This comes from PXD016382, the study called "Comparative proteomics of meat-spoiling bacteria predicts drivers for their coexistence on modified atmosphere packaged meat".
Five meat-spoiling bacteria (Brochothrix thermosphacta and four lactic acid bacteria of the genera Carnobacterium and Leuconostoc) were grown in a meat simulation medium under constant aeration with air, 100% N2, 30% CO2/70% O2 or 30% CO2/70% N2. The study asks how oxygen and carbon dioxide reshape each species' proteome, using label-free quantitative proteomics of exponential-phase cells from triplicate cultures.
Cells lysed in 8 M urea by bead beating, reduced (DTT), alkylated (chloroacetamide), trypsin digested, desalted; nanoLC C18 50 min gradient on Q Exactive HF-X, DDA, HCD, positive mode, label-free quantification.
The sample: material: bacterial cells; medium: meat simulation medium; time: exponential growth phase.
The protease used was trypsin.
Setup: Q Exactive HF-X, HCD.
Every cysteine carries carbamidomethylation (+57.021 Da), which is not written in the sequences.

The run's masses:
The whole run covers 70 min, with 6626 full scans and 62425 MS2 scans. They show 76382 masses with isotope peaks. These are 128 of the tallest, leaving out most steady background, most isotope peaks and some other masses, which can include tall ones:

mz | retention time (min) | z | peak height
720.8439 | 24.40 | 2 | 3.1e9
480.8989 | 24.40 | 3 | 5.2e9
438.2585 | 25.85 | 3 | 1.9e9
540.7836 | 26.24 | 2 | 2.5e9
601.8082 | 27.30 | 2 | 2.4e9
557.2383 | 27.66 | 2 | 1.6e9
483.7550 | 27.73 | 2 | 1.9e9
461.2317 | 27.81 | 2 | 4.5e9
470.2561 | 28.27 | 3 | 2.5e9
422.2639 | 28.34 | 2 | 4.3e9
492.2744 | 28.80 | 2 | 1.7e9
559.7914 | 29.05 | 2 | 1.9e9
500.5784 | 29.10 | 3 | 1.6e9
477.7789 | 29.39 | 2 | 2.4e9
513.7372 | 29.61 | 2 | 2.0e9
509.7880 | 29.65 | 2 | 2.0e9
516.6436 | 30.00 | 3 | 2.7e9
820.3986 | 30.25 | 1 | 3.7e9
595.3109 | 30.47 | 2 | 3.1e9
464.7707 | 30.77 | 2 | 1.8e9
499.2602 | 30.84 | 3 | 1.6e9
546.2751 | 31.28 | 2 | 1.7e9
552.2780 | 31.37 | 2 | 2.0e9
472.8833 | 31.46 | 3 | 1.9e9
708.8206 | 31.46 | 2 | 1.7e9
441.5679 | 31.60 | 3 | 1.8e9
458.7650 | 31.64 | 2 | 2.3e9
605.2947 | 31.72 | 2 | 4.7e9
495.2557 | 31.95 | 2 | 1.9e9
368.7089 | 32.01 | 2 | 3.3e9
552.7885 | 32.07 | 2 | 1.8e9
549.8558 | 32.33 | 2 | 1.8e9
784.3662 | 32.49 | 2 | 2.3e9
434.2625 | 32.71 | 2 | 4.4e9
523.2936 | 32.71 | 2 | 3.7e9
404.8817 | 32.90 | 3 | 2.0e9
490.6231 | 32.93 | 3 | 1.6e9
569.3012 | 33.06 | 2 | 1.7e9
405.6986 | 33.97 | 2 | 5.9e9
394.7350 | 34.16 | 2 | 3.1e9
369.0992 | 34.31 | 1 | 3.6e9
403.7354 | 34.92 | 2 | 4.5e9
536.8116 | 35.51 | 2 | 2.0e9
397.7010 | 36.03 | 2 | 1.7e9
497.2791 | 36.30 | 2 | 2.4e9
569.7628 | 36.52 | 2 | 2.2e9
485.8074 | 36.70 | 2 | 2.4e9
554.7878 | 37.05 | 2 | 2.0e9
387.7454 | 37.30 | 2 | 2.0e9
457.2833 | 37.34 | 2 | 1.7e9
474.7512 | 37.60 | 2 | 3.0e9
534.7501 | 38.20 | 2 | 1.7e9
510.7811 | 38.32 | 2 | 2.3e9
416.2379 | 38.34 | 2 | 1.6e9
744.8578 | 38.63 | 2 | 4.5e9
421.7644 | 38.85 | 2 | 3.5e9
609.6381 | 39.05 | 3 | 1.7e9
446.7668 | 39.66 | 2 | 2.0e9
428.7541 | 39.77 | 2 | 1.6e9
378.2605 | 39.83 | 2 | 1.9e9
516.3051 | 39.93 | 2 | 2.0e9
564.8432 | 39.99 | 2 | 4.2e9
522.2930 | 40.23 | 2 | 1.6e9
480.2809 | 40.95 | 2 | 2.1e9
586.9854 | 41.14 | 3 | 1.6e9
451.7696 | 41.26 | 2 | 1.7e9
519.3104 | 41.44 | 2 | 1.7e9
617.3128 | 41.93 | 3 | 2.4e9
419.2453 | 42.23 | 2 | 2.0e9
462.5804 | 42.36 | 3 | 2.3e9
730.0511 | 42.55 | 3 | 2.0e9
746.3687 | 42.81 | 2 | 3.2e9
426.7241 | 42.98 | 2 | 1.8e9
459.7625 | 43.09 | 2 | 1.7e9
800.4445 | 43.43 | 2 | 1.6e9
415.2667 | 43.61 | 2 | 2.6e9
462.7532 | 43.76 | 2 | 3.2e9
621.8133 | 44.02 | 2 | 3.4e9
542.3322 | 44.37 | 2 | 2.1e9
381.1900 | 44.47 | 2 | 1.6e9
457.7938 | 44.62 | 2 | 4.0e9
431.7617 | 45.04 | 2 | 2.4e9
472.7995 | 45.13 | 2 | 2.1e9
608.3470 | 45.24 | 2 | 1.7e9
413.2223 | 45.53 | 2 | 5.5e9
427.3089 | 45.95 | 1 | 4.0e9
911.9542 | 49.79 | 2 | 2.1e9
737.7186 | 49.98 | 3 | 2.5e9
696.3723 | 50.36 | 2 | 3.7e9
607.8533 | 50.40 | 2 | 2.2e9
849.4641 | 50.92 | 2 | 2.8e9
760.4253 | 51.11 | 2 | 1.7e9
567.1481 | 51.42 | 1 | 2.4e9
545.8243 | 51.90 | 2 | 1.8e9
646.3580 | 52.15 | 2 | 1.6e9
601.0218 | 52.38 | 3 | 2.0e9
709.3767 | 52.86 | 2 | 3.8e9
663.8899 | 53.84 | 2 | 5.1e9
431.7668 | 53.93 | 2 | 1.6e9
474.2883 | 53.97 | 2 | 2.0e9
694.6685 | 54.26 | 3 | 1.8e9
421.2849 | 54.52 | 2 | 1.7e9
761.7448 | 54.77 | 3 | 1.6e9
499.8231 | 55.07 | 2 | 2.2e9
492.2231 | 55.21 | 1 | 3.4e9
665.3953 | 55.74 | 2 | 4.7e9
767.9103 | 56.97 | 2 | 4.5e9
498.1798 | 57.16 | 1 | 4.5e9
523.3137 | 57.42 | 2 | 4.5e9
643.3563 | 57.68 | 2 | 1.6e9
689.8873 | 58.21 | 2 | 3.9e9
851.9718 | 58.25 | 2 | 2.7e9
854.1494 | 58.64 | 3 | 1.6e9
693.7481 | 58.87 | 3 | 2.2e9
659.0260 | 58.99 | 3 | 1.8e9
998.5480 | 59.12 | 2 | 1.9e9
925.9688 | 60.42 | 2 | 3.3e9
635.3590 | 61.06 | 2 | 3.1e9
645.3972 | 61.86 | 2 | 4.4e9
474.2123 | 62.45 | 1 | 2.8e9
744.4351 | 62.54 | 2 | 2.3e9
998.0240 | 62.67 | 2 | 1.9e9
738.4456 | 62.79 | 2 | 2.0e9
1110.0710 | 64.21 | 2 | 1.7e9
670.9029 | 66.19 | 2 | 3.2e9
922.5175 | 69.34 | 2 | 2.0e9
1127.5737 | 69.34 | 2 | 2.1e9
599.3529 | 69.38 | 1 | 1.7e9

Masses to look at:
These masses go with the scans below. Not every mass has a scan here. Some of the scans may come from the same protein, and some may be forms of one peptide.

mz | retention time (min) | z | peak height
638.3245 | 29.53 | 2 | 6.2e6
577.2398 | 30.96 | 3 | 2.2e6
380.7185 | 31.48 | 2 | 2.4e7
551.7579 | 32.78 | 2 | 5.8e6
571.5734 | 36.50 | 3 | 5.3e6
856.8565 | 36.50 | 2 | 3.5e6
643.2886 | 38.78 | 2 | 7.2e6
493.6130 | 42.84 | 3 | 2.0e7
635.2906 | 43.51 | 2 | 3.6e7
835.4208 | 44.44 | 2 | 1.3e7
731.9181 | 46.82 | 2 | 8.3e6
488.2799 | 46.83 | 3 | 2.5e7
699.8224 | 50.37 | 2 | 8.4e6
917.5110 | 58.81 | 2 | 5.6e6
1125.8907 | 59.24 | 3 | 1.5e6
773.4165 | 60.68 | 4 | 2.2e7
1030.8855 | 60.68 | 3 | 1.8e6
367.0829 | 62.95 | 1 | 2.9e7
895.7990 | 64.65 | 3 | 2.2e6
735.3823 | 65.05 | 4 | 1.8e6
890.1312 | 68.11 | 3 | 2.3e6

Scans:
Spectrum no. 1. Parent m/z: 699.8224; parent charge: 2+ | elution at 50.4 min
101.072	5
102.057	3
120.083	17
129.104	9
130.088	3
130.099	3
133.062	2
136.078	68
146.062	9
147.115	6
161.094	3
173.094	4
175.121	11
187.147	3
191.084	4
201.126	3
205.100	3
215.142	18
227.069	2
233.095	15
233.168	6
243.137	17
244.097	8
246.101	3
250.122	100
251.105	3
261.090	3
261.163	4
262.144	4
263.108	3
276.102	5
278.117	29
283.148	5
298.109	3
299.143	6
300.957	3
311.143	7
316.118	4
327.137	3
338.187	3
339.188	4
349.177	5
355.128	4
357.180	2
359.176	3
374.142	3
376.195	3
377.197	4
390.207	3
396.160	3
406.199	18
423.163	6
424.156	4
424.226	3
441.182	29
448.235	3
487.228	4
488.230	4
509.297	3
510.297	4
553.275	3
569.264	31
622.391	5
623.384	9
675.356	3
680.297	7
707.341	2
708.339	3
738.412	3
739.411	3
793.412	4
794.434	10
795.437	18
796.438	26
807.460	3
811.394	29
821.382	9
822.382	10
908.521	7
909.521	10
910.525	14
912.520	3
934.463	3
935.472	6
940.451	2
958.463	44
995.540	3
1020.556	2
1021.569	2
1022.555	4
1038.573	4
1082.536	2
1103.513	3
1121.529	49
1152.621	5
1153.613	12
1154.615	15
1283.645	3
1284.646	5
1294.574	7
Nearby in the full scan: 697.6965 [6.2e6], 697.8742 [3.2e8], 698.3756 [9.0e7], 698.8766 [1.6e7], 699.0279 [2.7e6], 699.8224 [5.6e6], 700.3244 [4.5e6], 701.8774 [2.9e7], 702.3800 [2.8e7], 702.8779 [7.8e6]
Rank 1: NYYFLEYGSDK 0.99
From: Phage protein (RAK27_17330, A0AAW9K755)
Fragment matches:
- y(1), 147.115
- y(2), 262.144
- y(3), 349.177
- y(4), 406.199
- y(5), 569.264
- y(7), 811.394
- y(8), 958.463
- y(9), 1121.529
- b(2), 278.117
- b(3), 441.182
- y(1)-18, 129.104
- y(1)-17, 130.088
- y(6)-18, 680.297
- y(8)-18, 940.451
- y(9)-18, 1103.513
- b(2)-17, 261.090
- b(3)-17, 424.156
- a(2), 250.122
- int(LE-28), 215.142
- int(FL-28), 233.168
- int(LE), 243.137
- int(FL), 261.163
- int(YF-28), 283.148
- int(YY-28), 299.143
- int(YF), 311.143
- int(YY), 327.137
- int(FLE), 390.207
- int(YFL), 424.226
- int(YFLE), 553.275
- imm(E), 102.057
- imm(F), 120.083
- imm(Y), 136.078

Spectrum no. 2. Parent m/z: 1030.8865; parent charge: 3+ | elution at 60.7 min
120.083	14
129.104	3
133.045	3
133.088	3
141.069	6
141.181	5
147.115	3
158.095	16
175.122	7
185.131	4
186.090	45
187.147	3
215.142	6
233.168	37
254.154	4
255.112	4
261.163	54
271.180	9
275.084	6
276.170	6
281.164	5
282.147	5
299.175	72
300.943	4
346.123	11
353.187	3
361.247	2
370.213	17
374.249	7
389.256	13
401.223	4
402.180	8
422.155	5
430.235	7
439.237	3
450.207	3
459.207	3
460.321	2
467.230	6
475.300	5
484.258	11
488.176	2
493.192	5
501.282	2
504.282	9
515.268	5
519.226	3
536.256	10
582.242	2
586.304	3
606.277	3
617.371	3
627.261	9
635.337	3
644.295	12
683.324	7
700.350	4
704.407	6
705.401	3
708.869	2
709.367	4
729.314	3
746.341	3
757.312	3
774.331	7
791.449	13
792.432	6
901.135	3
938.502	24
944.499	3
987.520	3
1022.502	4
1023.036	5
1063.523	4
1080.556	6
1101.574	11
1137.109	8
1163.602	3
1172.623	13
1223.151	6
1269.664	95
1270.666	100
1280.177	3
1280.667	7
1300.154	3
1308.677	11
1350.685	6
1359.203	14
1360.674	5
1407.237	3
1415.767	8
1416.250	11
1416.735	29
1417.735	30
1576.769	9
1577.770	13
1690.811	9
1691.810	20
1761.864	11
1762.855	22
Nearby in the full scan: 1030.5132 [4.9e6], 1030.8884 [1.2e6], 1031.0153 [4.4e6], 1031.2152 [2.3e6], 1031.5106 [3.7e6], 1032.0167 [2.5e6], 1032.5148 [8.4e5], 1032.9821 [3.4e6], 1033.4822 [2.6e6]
Rank 1: IFITGNTAIDALQETVKEEYQHEVLTK 0.90
From: UDP-N-acetylglucosamine 2-epimerase (non-hydrolyzing) (wecB, A0AAW9K2E1)
Fragment matches:
- y(1), 147.115
- y(3), 361.247
- y(4), 460.321
- y(16)(2+), 987.520
- y(17)(2+), 1023.036
- y(18)(2+), 1080.556
- y(19)(2+), 1137.109
- y(20)(2+), 1172.623
- y(21)(2+), 1223.151
- y(22)(2+), 1280.177
- y(23)(2+), 1308.677
- y(24)(2+), 1359.203
- y(25)(2+), 1415.767
- b(2), 261.163
- b(3), 374.249
- b(4), 475.300
- y(1)-18, 129.104
- y(20)-18(2+), 1163.602
- y(23)-17(2+), 1300.154
- y(24)-17(2+), 1350.685
- y(25)-17(2+), 1407.237
- a(2), 233.168
- imm(F), 120.083
- y(22)(2+) isotope, 1280.667

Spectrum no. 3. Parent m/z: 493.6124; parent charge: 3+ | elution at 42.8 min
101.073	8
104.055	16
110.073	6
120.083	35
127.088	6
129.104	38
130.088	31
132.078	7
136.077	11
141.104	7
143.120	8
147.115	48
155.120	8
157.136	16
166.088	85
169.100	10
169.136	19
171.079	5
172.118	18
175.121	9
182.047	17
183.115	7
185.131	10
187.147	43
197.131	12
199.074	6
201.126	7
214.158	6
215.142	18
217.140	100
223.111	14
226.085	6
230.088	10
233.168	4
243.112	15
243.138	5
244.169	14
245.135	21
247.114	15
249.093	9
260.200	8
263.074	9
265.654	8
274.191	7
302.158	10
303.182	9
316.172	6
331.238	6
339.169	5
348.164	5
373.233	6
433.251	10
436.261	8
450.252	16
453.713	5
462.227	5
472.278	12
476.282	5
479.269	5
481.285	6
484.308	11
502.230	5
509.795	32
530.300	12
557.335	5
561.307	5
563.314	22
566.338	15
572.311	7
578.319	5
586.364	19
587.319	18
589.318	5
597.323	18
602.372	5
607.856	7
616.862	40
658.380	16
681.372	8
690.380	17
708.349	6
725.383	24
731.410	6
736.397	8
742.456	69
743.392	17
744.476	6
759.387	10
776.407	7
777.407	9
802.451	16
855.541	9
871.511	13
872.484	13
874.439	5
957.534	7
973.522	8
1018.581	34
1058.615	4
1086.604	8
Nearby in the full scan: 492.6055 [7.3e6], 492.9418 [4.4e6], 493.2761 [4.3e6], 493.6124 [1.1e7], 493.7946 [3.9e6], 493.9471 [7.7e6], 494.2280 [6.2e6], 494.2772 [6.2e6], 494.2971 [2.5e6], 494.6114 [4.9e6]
Rank 1: VM(+15.99)TIFGTRPEAIK 0.99
From: UDP-N-acetylglucosamine 2-epimerase (non-hydrolyzing) (wecB, A0AAW9K2E1)
Fragment matches:
- y(1), 147.115
- y(2), 260.200
- y(3), 331.238
- y(5), 557.335
- y(8), 871.511
- y(8)(2+), 436.261
- y(9), 1018.581
- y(9)(2+), 509.795
- y(10)(2+), 566.338
- y(11)(2+), 616.862
- y(12)(2+), 690.380
- b(2), 247.114
- b(3), 348.164
- y(1)-18, 129.104
- y(1)-17, 130.088
- y(11)-18(2+), 607.856
- y(12)-64(2+), 658.380
- y(12)-18(2+), 681.372
- b(2)-64, 183.115
- precursor-64(3+), 472.278
- imm(M), 104.055
- imm(F), 120.083
Apparently also in the isolation window: DM(+15.99)QFFGAR [z=2] - y(1) 175.121, b(2) 263.074, y(3) 303.182, y(4) 450.252, y(5) 597.323, y(6) 725.383

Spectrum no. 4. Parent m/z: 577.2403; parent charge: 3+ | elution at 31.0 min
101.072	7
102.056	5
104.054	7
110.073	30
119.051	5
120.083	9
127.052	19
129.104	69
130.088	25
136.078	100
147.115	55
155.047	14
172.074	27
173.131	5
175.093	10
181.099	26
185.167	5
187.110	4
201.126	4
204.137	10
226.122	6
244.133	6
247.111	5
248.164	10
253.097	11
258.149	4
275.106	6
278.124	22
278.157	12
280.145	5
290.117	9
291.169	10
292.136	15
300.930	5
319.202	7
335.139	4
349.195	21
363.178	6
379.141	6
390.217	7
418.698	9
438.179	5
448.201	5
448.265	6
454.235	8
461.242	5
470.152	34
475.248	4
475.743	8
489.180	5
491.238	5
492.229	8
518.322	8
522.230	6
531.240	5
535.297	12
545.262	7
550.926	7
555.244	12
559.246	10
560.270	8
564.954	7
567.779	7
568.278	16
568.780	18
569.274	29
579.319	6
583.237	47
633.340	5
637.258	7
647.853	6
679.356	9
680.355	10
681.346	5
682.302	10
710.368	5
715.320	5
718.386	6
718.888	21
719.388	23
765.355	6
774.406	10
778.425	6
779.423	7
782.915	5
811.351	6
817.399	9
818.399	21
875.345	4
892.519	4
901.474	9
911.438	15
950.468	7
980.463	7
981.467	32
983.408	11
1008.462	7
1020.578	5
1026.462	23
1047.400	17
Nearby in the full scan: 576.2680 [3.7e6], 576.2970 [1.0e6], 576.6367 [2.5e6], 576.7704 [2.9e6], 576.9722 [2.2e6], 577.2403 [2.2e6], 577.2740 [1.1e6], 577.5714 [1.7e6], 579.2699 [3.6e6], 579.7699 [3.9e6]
Rank 1: HGDCIVGDCM(+15.99)NYSGK via the M+1 peak 0.99
From: Phage protein (RAK27_17330, A0AAW9K755)
Fragment matches:
- y(1), 147.115
- y(2), 204.137
- y(3), 291.169
- y(4), 454.235
- y(5), 568.278
- y(6), 715.320
- y(7), 875.345
- y(7)(2+), 438.179
- y(9), 1047.400
- b(4), 470.152
- b(5), 583.237
- b(6), 682.302
- y(1)-18, 129.104
- y(1)-17, 130.088
- y(2)-17, 187.110
- y(7)-64, 811.351
- a(5), 555.244
- imm(M), 104.054
- imm(H), 110.073
- imm(Y), 136.078

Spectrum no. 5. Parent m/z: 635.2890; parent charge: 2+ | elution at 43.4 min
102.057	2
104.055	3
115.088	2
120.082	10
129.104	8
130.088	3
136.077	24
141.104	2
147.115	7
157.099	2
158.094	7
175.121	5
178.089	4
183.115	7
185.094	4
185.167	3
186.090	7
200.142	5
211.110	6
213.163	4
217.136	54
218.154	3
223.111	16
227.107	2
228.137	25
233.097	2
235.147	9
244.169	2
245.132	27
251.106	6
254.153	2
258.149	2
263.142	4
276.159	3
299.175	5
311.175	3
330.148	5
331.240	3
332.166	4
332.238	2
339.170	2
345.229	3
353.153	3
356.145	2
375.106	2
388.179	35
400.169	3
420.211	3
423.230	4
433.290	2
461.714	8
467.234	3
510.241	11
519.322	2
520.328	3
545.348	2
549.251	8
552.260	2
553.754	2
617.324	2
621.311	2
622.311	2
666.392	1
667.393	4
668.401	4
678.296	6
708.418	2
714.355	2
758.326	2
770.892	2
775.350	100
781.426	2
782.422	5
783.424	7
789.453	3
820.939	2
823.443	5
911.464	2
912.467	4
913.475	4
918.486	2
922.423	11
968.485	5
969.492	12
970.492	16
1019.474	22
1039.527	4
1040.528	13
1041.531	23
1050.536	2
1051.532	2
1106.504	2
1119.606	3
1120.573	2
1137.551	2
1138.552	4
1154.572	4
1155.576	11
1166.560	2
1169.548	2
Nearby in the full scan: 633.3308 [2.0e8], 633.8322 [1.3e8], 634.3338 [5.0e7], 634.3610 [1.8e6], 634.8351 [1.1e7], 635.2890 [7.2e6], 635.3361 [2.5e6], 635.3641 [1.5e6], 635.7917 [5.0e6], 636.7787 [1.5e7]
Rank 1: YSPFPEEMNR 0.99
From: UDP-N-acetylglucosamine 2-epimerase (non-hydrolyzing) (wecB, A0AAW9K2E1)
Fragment matches:
- y(1), 175.121
- y(3), 420.211
- y(4), 549.251
- y(5), 678.296
- y(6), 775.350
- y(6)(2+), 388.179
- y(7), 922.423
- y(7)(2+), 461.714
- y(8), 1019.474
- y(8)(2+), 510.241
- y(9), 1106.504
- y(9)(2+), 553.754
- b(2), 251.106
- y(1)-17, 158.094
- y(6)-17, 758.326
- b(2)-18, 233.097
- b(3)-18, 330.148
- a(2), 223.111
- int(SP-28), 157.099
- int(SP), 185.094
- int(PF-28), 217.136
- int(PE), 227.107
- int(PF), 245.132
- int(SPF), 332.166
- imm(E), 102.057
- imm(M), 104.055
- imm(F), 120.082
- imm(Y), 136.077

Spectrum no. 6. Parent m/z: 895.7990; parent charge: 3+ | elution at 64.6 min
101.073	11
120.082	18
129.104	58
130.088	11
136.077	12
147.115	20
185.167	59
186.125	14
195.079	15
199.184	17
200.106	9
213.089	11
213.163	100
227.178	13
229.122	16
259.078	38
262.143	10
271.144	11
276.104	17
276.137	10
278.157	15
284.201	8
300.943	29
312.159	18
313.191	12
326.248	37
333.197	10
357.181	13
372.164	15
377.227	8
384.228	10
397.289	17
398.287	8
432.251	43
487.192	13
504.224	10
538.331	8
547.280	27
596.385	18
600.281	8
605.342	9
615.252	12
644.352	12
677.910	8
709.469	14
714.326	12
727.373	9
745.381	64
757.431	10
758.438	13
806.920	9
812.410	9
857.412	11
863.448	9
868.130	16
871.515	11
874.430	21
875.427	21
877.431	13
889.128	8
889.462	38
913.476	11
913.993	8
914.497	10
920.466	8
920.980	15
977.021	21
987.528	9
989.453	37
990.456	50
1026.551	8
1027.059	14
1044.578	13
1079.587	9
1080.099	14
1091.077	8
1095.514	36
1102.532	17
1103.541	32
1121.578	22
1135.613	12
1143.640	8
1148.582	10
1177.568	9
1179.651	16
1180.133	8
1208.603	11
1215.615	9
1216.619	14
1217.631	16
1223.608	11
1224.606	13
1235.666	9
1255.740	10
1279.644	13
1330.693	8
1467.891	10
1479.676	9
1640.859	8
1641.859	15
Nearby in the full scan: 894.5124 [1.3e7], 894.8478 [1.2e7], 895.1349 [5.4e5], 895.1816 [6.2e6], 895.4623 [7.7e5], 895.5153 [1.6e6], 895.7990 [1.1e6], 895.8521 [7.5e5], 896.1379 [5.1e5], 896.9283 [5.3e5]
Rank 1: QM(+15.99)LDQVLDIFQIKPDYDLDVMK via the M+2 peak 0.70 or QM(+15.99)LDQ(+0.98)VLDIFQIKPDYDLDVMK via the M+1 peak 0.10 or QM(+15.99)LDQVLDIFQ(+0.98)IKPDYDLDVMK via the M+1 peak 0.05
From: UDP-N-acetylglucosamine 2-epimerase (non-hydrolyzing) (wecB, A0AAW9K2E1)
Fragment matches for the first candidate:
- y(1), 147.115
- y(2), 278.157
- y(3), 377.227
- y(5), 605.342
- y(9), 1095.514
- y(10), 1223.608
- y(15)(2+), 920.466
- y(16)(2+), 977.021
- y(17)(2+), 1026.551
- b(2), 276.104
- b(4), 504.224
- y(1)-18, 129.104
- y(1)-17, 130.088
- b(2)-17, 259.078
- b(3)-17, 372.164
- b(4)-17, 487.192
- b(5)-17, 615.252
- b(6)-17, 714.326
- a(1), 101.073
- precursor-18(3+), 889.128
- precursor-17(3+), 889.462
- imm(F), 120.082
- imm(Y), 136.077
- y(17)(2+) isotope, 1027.059
- y(10) isotope, 1224.606

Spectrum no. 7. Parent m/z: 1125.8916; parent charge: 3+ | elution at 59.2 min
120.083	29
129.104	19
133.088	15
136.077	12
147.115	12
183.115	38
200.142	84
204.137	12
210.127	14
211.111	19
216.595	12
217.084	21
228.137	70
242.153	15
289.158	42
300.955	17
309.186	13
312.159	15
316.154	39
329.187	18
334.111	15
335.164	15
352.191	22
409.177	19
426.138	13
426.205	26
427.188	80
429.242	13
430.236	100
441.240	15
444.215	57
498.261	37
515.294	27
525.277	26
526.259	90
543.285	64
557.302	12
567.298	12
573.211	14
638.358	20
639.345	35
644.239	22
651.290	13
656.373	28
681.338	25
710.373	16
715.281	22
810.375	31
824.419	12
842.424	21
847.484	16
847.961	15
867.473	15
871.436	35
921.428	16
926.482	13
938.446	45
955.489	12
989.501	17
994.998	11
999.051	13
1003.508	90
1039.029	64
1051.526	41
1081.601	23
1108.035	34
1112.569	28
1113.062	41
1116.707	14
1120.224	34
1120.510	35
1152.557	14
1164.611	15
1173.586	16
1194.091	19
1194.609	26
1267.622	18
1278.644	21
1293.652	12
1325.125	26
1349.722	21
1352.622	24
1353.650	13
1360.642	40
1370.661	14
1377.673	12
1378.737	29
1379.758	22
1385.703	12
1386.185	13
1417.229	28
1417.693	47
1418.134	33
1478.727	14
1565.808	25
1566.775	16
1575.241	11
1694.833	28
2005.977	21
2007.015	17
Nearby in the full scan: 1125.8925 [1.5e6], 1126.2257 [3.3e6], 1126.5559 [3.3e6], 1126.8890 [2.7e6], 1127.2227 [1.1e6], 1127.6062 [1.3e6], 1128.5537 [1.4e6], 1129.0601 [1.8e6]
Rank 1: QVTDVLADM(+15.99)YFAPTIESEANLLQENHPADK 0.99
From: UDP-N-acetylglucosamine 2-epimerase (non-hydrolyzing) (wecB, A0AAW9K2E1)
Fragment matches:
- y(1), 147.115
- y(4), 430.236
- y(5), 567.298
- y(6), 681.338
- y(7), 810.375
- y(8), 938.446
- y(9), 1051.526
- y(9)(2+), 526.259
- y(10), 1164.611
- y(11), 1278.644
- y(12), 1349.722
- y(13), 1478.727
- y(15), 1694.833
- y(18), 2005.977
- y(18)(2+), 1003.508
- y(19)(2+), 1039.029
- y(20)(2+), 1112.569
- y(21)(2+), 1194.091
- y(22)(2+), 1267.622
- y(23)(2+), 1325.125
- y(24)(2+), 1360.642
- b(2), 228.137
- b(3), 329.187
- b(4), 444.215
- b(5), 543.285
- b(6), 656.373
- b(8), 842.424
- b(10), 1152.557
- b(12), 1370.661
- y(1)-18, 129.104
- y(3)-17, 316.154
- y(8)-17, 921.428
- y(18)-17(2+), 994.998
- b(2)-18, 210.127
- b(2)-17, 211.111
- b(3)-17, 312.159
- b(4)-18, 426.205
- b(4)-17, 427.188
- b(5)-18, 525.277
- b(6)-18, 638.358
- b(6)-17, 639.345
- b(7)-17, 710.373
- b(8)-18, 824.419
- b(12)-18, 1352.622
- a(2), 200.142
- precursor-17(3+), 1120.224
- int(TD), 217.084
- int(LQ), 242.153
- int(ADM(+15.99)), 334.111
- int(DM(+15.99)Y), 426.138
- int(TDVL), 429.242
- int(PTIE), 441.240
- int(DM(+15.99)YF), 573.211
- imm(F), 120.083
- imm(Y), 136.077
- y(20)(2+) isotope, 1113.062

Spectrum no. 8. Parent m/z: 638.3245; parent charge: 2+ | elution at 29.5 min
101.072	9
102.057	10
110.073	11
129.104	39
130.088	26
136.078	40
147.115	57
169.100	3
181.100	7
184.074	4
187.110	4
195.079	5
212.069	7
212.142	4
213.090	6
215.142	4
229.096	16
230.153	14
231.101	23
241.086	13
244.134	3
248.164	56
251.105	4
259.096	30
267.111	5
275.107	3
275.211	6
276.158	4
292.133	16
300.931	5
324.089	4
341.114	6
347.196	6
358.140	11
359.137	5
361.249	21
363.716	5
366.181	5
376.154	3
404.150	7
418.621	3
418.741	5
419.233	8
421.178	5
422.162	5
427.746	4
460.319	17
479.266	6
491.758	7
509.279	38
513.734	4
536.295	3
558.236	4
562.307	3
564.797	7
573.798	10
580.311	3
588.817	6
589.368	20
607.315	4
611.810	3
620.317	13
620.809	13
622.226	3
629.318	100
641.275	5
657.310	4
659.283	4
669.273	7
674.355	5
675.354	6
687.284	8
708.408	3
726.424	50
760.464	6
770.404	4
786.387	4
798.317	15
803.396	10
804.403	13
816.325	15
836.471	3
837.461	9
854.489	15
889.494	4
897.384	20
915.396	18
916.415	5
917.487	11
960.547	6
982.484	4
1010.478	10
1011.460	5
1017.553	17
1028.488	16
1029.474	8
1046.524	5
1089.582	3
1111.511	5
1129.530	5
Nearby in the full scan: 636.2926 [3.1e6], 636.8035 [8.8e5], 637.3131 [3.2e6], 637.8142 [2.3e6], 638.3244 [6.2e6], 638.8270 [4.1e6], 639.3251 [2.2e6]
Compared with scan 2, the neutral mass is about 1815.00 Da lighter. Shared peaks include scan 2's y(1), y(3) and y(4).
Rank 1: EEYQHEVLTK 0.99
From: UDP-N-acetylglucosamine 2-epimerase (non-hydrolyzing) (wecB, A0AAW9K2E1)
Fragment matches:
- y(1), 147.115
- y(2), 248.164
- y(3), 361.249
- y(4), 460.319
- y(5), 589.368
- y(6), 726.424
- y(6)(2+), 363.716
- y(7), 854.489
- y(7)(2+), 427.746
- y(8), 1017.553
- y(8)(2+), 509.279
- y(9)(2+), 573.798
- b(2), 259.096
- b(3), 422.162
- b(5), 687.284
- b(6), 816.325
- b(7), 915.396
- b(8), 1028.488
- b(9), 1129.530
- y(1)-18, 129.104
- y(1)-17, 130.088
- y(2)-18, 230.153
- y(6)-18, 708.408
- y(7)-18, 836.471
- y(7)-17, 837.461
- y(7)-18(2+), 418.741
- y(7)-17(2+), 419.233
- y(9)-18(2+), 564.797
- b(2)-18, 241.086
- b(3)-18, 404.150
- b(5)-18, 669.273
- b(6)-18, 798.317
- b(7)-18, 897.384
- b(8)-18, 1010.478
- b(8)-17, 1011.460
- b(9)-18, 1111.511
- a(1), 102.057
- a(2), 231.101
- a(5), 659.283
- precursor-18(2+), 629.318
- int(LT), 215.142
- int(HE), 267.111
- int(YQ), 292.133
- int(HEV), 366.181
- int(EYQ), 421.178
- int(HEVL), 479.266
- int(EYQH), 558.236
- imm(Q), 101.072
- imm(H), 110.073
- imm(Y), 136.078

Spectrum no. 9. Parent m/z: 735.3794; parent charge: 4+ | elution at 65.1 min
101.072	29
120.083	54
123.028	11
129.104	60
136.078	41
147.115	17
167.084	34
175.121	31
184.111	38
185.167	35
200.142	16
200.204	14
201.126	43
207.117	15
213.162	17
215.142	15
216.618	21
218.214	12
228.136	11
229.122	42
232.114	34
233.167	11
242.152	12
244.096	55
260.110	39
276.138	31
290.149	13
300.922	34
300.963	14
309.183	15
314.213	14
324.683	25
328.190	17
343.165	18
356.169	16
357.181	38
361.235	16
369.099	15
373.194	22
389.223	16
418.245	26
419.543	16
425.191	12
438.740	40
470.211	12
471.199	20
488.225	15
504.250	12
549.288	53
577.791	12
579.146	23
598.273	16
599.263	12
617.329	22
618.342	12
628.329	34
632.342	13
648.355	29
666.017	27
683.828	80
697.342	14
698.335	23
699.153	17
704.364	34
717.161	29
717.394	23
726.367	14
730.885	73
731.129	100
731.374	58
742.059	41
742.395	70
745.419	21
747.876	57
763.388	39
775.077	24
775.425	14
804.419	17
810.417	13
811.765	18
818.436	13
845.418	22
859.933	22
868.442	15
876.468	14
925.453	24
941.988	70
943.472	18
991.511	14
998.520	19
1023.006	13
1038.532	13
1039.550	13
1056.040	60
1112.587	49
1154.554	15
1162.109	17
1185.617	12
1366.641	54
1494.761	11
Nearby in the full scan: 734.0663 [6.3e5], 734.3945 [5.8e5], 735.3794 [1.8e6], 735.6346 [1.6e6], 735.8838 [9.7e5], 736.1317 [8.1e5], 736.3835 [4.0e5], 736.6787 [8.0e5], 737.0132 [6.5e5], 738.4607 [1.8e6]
Rank 1: QMLDQVLDIFQIKPDYDLDVMKDR 0.90
From: UDP-N-acetylglucosamine 2-epimerase (non-hydrolyzing) (wecB, A0AAW9K2E1)
Fragment matches:
- y(1), 175.121
- y(2), 290.149
- y(3), 418.245
- y(4), 549.288
- y(5), 648.355
- y(5)(2+), 324.683
- y(6), 763.388
- y(7), 876.468
- y(7)(2+), 438.740
- y(8), 991.511
- y(9), 1154.554
- y(9)(2+), 577.791
- y(11), 1366.641
- y(11)(2+), 683.828
- y(12), 1494.761
- y(12)(2+), 747.876
- y(13)(2+), 804.419
- y(14)(2+), 868.442
- y(15)(2+), 941.988
- y(15)(3+), 628.329
- y(16)(2+), 998.520
- y(16)(3+), 666.017
- y(17)(2+), 1056.040
- y(17)(3+), 704.364
- y(18)(2+), 1112.587
- y(18)(3+), 742.059
- y(19)(2+), 1162.109
- y(19)(3+), 775.077
- b(2), 260.110
- b(3), 373.194
- b(4), 488.225
- b(8), 943.472
- y(14)-17(2+), 859.933
- b(3)-17, 356.169
- b(4)-18, 470.211
- b(4)-17, 471.199
- b(5)-18, 598.273
- b(5)-17, 599.263
- b(6)-18, 697.342
- b(6)-17, 698.335
- b(7)-18, 810.417
- b(8)-18, 925.453
- b(9)-18, 1038.532
- b(10)-18, 1185.617
- b(17)-18(2+), 1023.006
- a(1), 101.072
- a(2), 232.114
- precursor-18(4+), 730.885
- precursor-17(4+), 731.129
- int(VL-28), 185.167
- int(QV-28), 200.142
- int(LD-28), 201.126
- int(VL), 213.162
- int(QV), 228.136
- int(LD), 229.122
- int(QI), 242.152
- int(DQ), 244.096
- int(FQ), 276.138
- int(VLD), 328.190
- int(DQV), 343.165
- int(LDQ), 357.181
- int(IFQ), 389.223
- int(DIFQ), 504.250
- imm(F), 120.083
- imm(Y), 136.078
- precursor-17(4+) isotope, 731.374
- y(18)(3+) isotope, 742.395

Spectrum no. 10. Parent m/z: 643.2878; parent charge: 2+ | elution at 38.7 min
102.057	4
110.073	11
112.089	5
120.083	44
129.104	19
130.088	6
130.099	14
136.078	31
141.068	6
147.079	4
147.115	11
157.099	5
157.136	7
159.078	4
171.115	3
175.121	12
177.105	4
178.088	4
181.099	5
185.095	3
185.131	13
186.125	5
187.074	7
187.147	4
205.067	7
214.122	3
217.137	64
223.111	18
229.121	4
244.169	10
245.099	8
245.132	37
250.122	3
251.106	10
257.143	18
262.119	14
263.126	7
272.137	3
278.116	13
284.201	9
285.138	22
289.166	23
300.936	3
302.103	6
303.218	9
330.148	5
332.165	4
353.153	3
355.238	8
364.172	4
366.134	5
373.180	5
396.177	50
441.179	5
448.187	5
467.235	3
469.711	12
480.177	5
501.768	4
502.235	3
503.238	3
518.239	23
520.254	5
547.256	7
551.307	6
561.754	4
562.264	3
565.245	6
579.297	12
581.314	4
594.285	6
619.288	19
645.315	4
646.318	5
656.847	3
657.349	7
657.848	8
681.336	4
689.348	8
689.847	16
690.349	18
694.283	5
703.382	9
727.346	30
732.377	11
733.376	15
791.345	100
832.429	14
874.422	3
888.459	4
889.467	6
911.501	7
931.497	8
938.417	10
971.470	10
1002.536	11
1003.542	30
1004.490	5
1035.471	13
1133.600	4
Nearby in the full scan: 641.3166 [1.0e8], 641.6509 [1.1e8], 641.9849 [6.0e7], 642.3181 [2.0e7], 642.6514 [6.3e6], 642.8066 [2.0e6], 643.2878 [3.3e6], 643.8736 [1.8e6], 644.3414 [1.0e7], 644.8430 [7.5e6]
Relative to scan 5, the neutral mass is about 16.00 Da heavier. Shared peaks include that scan's b(2) and y(1). Moved by the same mass, divided by the ion's charge: that scan's y(4) to 565.245, y(6) to 791.345, y(6)(2+) to 396.177, y(7) to 938.417, y(7)(2+) to 469.711.
Rank 1: YSPFPEEM(+15.99)NR 0.99
From: UDP-N-acetylglucosamine 2-epimerase (non-hydrolyzing) (wecB, A0AAW9K2E1)
Fragment matches:
- y(1), 175.121
- y(2), 289.166
- y(4), 565.245
- y(6), 791.345
- y(6)(2+), 396.177
- y(7), 938.417
- y(7)(2+), 469.711
- y(8), 1035.471
- y(8)(2+), 518.239
- y(9)(2+), 561.754
- b(2), 251.106
- y(2)-17, 272.137
- y(6)-64, 727.346
- y(7)-64, 874.422
- y(8)-64, 971.470
- b(3)-18, 330.148
- a(2), 223.111
- int(SPF), 332.165
- imm(E), 102.057
- imm(R-17), 112.089
- imm(F), 120.083
- imm(Y), 136.078

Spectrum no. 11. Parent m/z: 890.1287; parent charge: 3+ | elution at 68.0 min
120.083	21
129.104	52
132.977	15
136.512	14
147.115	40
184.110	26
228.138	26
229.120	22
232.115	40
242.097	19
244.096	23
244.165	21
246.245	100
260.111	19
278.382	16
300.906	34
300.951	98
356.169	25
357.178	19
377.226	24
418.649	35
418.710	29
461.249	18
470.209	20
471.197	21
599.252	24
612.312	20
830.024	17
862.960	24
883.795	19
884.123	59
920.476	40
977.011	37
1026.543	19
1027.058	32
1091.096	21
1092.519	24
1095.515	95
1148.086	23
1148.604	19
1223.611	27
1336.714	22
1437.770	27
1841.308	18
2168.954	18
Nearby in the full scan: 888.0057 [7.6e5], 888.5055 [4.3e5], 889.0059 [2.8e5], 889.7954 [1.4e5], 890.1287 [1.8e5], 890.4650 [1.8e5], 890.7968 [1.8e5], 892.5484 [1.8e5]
Rank 1: QMLDQVLDIFQIKPDYDLDVMK via the M+1 peak 0.80 or QMLDQ(+0.98)VLDIFQIKPDYDLDVMK 0.05
From: UDP-N-acetylglucosamine 2-epimerase (non-hydrolyzing) (wecB, A0AAW9K2E1)
Fragment matches for the first candidate:
- y(1), 147.115
- y(3), 377.226
- y(9), 1095.515
- y(10), 1223.611
- y(10)(2+), 612.312
- y(11), 1336.714
- y(14)(2+), 862.960
- y(15)(2+), 920.476
- y(16)(2+), 977.011
- y(17)(2+), 1026.543
- y(19)(2+), 1148.086
- b(2), 260.111
- y(1)-18, 129.104
- b(2)-18, 242.097
- b(3)-17, 356.169
- b(4)-18, 470.209
- b(4)-17, 471.197
- b(5)-17, 599.252
- a(2), 232.115
- precursor-18(3+), 883.795
- precursor-17(3+), 884.123
- int(QV), 228.138
- int(LD), 229.120
- int(DQ), 244.096
- int(LDQ), 357.178
- imm(F), 120.083

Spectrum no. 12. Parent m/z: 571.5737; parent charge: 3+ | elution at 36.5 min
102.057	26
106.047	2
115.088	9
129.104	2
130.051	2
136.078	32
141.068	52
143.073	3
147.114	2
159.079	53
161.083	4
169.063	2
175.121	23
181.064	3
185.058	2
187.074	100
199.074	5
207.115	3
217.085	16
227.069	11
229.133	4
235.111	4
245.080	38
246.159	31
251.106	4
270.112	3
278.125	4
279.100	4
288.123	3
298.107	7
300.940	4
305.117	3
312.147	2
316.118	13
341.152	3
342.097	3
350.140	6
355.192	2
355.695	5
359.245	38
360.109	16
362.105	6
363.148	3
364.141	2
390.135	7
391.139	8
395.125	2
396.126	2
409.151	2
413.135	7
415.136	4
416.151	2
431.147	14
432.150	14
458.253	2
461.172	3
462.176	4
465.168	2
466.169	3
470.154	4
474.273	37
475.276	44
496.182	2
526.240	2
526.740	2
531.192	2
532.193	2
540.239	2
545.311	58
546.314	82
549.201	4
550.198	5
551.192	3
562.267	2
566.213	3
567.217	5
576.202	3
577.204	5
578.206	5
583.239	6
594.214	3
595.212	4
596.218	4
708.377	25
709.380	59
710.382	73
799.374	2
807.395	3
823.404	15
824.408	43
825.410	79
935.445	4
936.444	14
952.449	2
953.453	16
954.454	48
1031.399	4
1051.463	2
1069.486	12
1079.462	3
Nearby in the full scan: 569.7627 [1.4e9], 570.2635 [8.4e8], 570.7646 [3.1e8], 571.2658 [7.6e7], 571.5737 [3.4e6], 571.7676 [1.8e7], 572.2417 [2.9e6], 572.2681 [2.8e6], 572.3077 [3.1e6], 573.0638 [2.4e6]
Rank 1: HGDCIVGDCMNYSGK 0.85
From: Phage protein (RAK27_17330, A0AAW9K755)
Fragment matches:
- y(1), 147.114
- y(9), 1031.399
- b(4), 470.154
- b(5), 583.239
- y(1)-18, 129.104
- y(6)-18(2+), 341.152
- imm(Y), 136.078

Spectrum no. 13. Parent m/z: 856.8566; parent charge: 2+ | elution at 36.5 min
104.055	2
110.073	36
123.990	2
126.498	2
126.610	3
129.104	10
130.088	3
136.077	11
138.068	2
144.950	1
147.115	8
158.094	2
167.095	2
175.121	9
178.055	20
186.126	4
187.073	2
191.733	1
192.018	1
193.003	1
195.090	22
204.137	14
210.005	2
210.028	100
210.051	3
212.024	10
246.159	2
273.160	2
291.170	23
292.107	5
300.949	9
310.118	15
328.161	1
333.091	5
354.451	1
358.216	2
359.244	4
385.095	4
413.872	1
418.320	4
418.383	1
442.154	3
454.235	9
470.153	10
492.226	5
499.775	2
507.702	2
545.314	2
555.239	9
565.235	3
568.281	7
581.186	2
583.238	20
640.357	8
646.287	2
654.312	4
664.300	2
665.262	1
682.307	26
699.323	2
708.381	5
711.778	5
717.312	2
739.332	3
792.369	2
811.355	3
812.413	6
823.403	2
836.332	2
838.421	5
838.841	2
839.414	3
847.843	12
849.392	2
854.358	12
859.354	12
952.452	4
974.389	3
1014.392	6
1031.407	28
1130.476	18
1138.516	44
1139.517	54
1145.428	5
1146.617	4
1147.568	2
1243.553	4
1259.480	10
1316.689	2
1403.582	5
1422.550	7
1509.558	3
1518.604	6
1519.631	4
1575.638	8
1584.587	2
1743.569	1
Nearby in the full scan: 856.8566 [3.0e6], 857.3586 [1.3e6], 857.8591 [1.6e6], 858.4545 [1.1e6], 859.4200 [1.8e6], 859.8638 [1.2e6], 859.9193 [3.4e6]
The same neutral mass as scan 12, at another charge and at about the same time. Shared peaks include that scan's b(4), b(5), y(1) and y(9).
Rank 1: HGDCIVGDCMNYSGK 0.99
From: Phage protein (RAK27_17330, A0AAW9K755)
Fragment matches:
- y(1), 147.115
- y(2), 204.137
- y(3), 291.170
- y(4), 454.235
- y(5), 568.281
- y(6), 699.323
- y(7), 859.354
- y(8), 974.389
- y(9), 1031.407
- y(10), 1130.476
- y(11), 1243.553
- y(12), 1403.582
- y(14), 1575.638
- b(2), 195.090
- b(3), 310.118
- b(4), 470.153
- b(5), 583.238
- b(6), 682.307
- b(7), 739.332
- b(8), 854.358
- b(9), 1014.392
- b(9)(2+), 507.702
- b(10), 1145.428
- b(11), 1259.480
- b(12), 1422.550
- b(12)(2+), 711.778
- y(1)-18, 129.104
- y(1)-17, 130.088
- y(2)-18, 186.126
- y(3)-18, 273.160
- b(3)-18, 292.107
- b(6)-18, 664.300
- a(2), 167.095
- a(4), 442.154
- a(5), 555.239
- a(6), 654.312
- precursor-18(2+), 847.843
- int(GDC), 333.091
- imm(M), 104.055
- imm(H), 110.073
- imm(Y), 136.077

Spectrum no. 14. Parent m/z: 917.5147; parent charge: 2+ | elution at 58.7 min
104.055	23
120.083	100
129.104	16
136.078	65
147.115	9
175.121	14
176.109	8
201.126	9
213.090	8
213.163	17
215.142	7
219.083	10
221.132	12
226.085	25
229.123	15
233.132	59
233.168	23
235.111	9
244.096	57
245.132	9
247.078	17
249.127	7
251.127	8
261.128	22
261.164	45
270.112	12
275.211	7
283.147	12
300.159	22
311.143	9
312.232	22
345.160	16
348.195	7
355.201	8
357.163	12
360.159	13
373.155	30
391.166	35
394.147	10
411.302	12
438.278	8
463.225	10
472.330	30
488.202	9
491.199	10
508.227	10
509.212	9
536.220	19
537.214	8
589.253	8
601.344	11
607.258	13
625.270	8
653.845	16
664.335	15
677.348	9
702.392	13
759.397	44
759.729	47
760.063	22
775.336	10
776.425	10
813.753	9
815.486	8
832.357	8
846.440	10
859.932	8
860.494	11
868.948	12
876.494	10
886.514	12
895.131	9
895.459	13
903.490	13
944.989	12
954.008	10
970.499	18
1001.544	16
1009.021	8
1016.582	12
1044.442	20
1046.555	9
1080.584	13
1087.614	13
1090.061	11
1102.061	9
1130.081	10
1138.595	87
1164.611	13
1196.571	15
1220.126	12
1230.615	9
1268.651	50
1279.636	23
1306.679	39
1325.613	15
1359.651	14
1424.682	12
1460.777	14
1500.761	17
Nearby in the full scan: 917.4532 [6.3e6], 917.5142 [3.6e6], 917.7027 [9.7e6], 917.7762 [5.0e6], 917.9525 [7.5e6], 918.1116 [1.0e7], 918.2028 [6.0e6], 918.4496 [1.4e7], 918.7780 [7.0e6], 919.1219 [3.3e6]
Rank 1: IFITGNTAIDALQETVK 0.90
From: UDP-N-acetylglucosamine 2-epimerase (non-hydrolyzing) (wecB, A0AAW9K2E1)
Fragment matches:
- y(1), 147.115
- y(8), 903.490
- y(9), 1016.582
- y(10), 1087.614
- y(14), 1460.777
- b(2), 261.164
- y(1)-18, 129.104
- a(2), 233.168
- imm(F), 120.083

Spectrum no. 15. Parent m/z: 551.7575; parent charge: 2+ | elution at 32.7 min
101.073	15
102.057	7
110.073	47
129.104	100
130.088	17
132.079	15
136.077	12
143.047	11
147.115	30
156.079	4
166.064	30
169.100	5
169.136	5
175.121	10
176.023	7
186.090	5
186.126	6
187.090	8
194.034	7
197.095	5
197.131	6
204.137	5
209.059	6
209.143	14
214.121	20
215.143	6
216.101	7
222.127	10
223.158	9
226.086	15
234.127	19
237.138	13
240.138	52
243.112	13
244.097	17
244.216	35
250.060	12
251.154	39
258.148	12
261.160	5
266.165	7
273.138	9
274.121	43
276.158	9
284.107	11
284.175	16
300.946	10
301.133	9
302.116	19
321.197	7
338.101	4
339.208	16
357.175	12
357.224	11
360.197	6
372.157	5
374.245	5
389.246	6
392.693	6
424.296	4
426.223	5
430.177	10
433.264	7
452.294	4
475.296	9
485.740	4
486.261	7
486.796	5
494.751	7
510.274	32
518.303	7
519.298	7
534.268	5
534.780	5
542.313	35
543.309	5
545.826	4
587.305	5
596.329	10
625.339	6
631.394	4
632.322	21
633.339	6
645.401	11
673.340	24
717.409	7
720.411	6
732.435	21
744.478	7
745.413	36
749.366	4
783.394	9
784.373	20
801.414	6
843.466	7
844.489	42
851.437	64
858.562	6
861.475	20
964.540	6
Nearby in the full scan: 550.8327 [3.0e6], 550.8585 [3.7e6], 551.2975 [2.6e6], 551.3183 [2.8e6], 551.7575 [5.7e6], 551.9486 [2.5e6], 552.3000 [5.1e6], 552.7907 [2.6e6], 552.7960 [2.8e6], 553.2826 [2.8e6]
Rank 1: DWQYPEHK 0.85
From: Phage protein (RAK27_17330, A0AAW9K755)
Fragment matches:
- y(1), 147.115
- y(2), 284.175
- y(4), 510.274
- y(5), 673.340
- b(2), 302.116
- b(3), 430.177
- y(1)-18, 129.104
- y(1)-17, 130.088
- y(2)-18, 266.165
- y(6)-18, 783.394
- y(6)-17, 784.373
- y(6)-17(2+), 392.693
- b(2)-18, 284.107
- a(2), 274.121
- imm(Q), 101.073
- imm(E), 102.057
- imm(H), 110.073
- imm(Y), 136.077
Apparently also in the isolation window: NQESGLTNIK [z=2] - b(2) 243.112, b(3) 372.157, y(3) 374.245, y(4) 475.296, y(6) 645.401, y(7) 732.435, y(8) 861.475

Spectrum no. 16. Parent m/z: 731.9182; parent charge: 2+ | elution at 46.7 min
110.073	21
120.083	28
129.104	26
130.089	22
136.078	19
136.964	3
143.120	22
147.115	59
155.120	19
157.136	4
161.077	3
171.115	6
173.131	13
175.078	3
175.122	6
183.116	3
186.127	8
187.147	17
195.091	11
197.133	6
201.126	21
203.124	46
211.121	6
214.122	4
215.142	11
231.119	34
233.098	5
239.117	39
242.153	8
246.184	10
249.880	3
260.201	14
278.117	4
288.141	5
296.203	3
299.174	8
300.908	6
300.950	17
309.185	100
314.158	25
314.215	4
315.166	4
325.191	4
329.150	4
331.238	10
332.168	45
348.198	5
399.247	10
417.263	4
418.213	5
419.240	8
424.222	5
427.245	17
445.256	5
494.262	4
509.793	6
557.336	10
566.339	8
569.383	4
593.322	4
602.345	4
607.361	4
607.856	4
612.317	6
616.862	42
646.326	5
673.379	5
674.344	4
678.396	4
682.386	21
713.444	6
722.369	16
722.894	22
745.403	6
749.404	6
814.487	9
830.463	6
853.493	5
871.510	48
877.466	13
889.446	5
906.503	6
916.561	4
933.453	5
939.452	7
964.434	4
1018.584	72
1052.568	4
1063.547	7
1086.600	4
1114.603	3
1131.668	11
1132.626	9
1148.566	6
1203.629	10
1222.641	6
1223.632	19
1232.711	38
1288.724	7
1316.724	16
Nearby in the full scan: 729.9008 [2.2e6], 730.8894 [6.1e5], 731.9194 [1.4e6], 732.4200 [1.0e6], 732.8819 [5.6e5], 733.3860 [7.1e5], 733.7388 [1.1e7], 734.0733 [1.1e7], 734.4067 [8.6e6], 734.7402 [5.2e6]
Against scan 3, the neutral mass is about 15.99 Da lighter. The peaks in common include scan 3's y(2), y(3), y(5), y(8), y(9), y(9)(2+), y(10)(2+) and y(11)(2+). Moved by the same mass, divided by the ion's charge: that scan's b(2) to 231.119, b(3) to 332.168, y(12)(2+) to 682.386.
Rank 1: VMTIFGTRPEAIK 0.99
From: UDP-N-acetylglucosamine 2-epimerase (non-hydrolyzing) (wecB, A0AAW9K2E1)
Fragment matches:
- y(1), 147.115
- y(2), 260.201
- y(3), 331.238
- y(5), 557.336
- y(6), 713.444
- y(7), 814.487
- y(8), 871.510
- y(9), 1018.584
- y(9)(2+), 509.793
- y(10), 1131.668
- y(10)(2+), 566.339
- y(11), 1232.711
- y(11)(2+), 616.862
- y(12)(2+), 682.386
- b(2), 231.119
- b(3), 332.168
- b(4), 445.256
- b(8), 906.503
- b(11), 1203.629
- b(12), 1316.724
- y(1)-18, 129.104
- y(1)-17, 130.089
- y(3)-17, 314.215
- y(8)-18, 853.493
- y(11)-18(2+), 607.856
- y(12)-18(2+), 673.379
- b(3)-18, 314.158
- b(4)-18, 427.245
- b(10)-18, 1114.603
- b(11)-18(2+), 593.322
- a(2), 203.124
- a(12), 1288.724
- int(TI-28), 187.147
- int(TI-18), 197.133
- int(TI), 215.142
- int(MT), 233.098
- imm(F), 120.083

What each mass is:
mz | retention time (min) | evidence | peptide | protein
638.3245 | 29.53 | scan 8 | EEYQHEVLTK | wecB
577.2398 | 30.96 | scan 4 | HGDCIVGDCM(+15.99)NYSGK via the M+1 peak | Phage protein (A0AAW9K755)
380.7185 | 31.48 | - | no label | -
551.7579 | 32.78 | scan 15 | DWQYPEHK | Phage protein (A0AAW9K755)
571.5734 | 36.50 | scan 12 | HGDCIVGDCMNYSGK | Phage protein (A0AAW9K755)
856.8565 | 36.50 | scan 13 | HGDCIVGDCMNYSGK | Phage protein (A0AAW9K755)
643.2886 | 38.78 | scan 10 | YSPFPEEM(+15.99)NR | wecB
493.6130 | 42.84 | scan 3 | VM(+15.99)TIFGTRPEAIK | wecB
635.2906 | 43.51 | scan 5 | YSPFPEEMNR | wecB
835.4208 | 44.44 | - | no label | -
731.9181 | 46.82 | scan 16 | VMTIFGTRPEAIK | wecB
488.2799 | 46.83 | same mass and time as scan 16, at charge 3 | VMTIFGTRPEAIK | wecB
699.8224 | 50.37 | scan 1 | NYYFLEYGSDK | Phage protein (A0AAW9K755)
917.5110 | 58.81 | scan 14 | IFITGNTAIDALQETVK | wecB
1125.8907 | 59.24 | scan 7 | QVTDVLADM(+15.99)YFAPTIESEANLLQENHPADK | wecB
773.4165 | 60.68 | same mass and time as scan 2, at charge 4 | IFITGNTAIDALQETVKEEYQHEVLTK | wecB
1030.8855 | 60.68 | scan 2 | IFITGNTAIDALQETVKEEYQHEVLTK | wecB
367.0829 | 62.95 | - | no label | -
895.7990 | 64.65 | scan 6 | QM(+15.99)LDQVLDIFQIKPDYDLDVMK via the M+2 peak (uncertain) | wecB
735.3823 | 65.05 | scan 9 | QMLDQVLDIFQIKPDYDLDVMKDR | wecB
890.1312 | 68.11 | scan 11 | QMLDQVLDIFQIKPDYDLDVMK via the M+1 peak (uncertain) | wecB

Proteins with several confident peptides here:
- Scans 1, 4, 12, 13 and 15: 3 peptides of Phage protein (RAK27_17330, A0AAW9K755). These scans cover residues 3-13, 33-47 and 62-69 of its 114 residues.
- Scans 2, 3, 5, 6, 7, 8, 9, 10, 11, 14 and 16: 8 peptides of UDP-N-acetylglucosamine 2-epimerase (non-hydrolyzing) (wecB, A0AAW9K2E1). These scans cover residues 6-18, 45-68 and 130-196 of its 382 residues.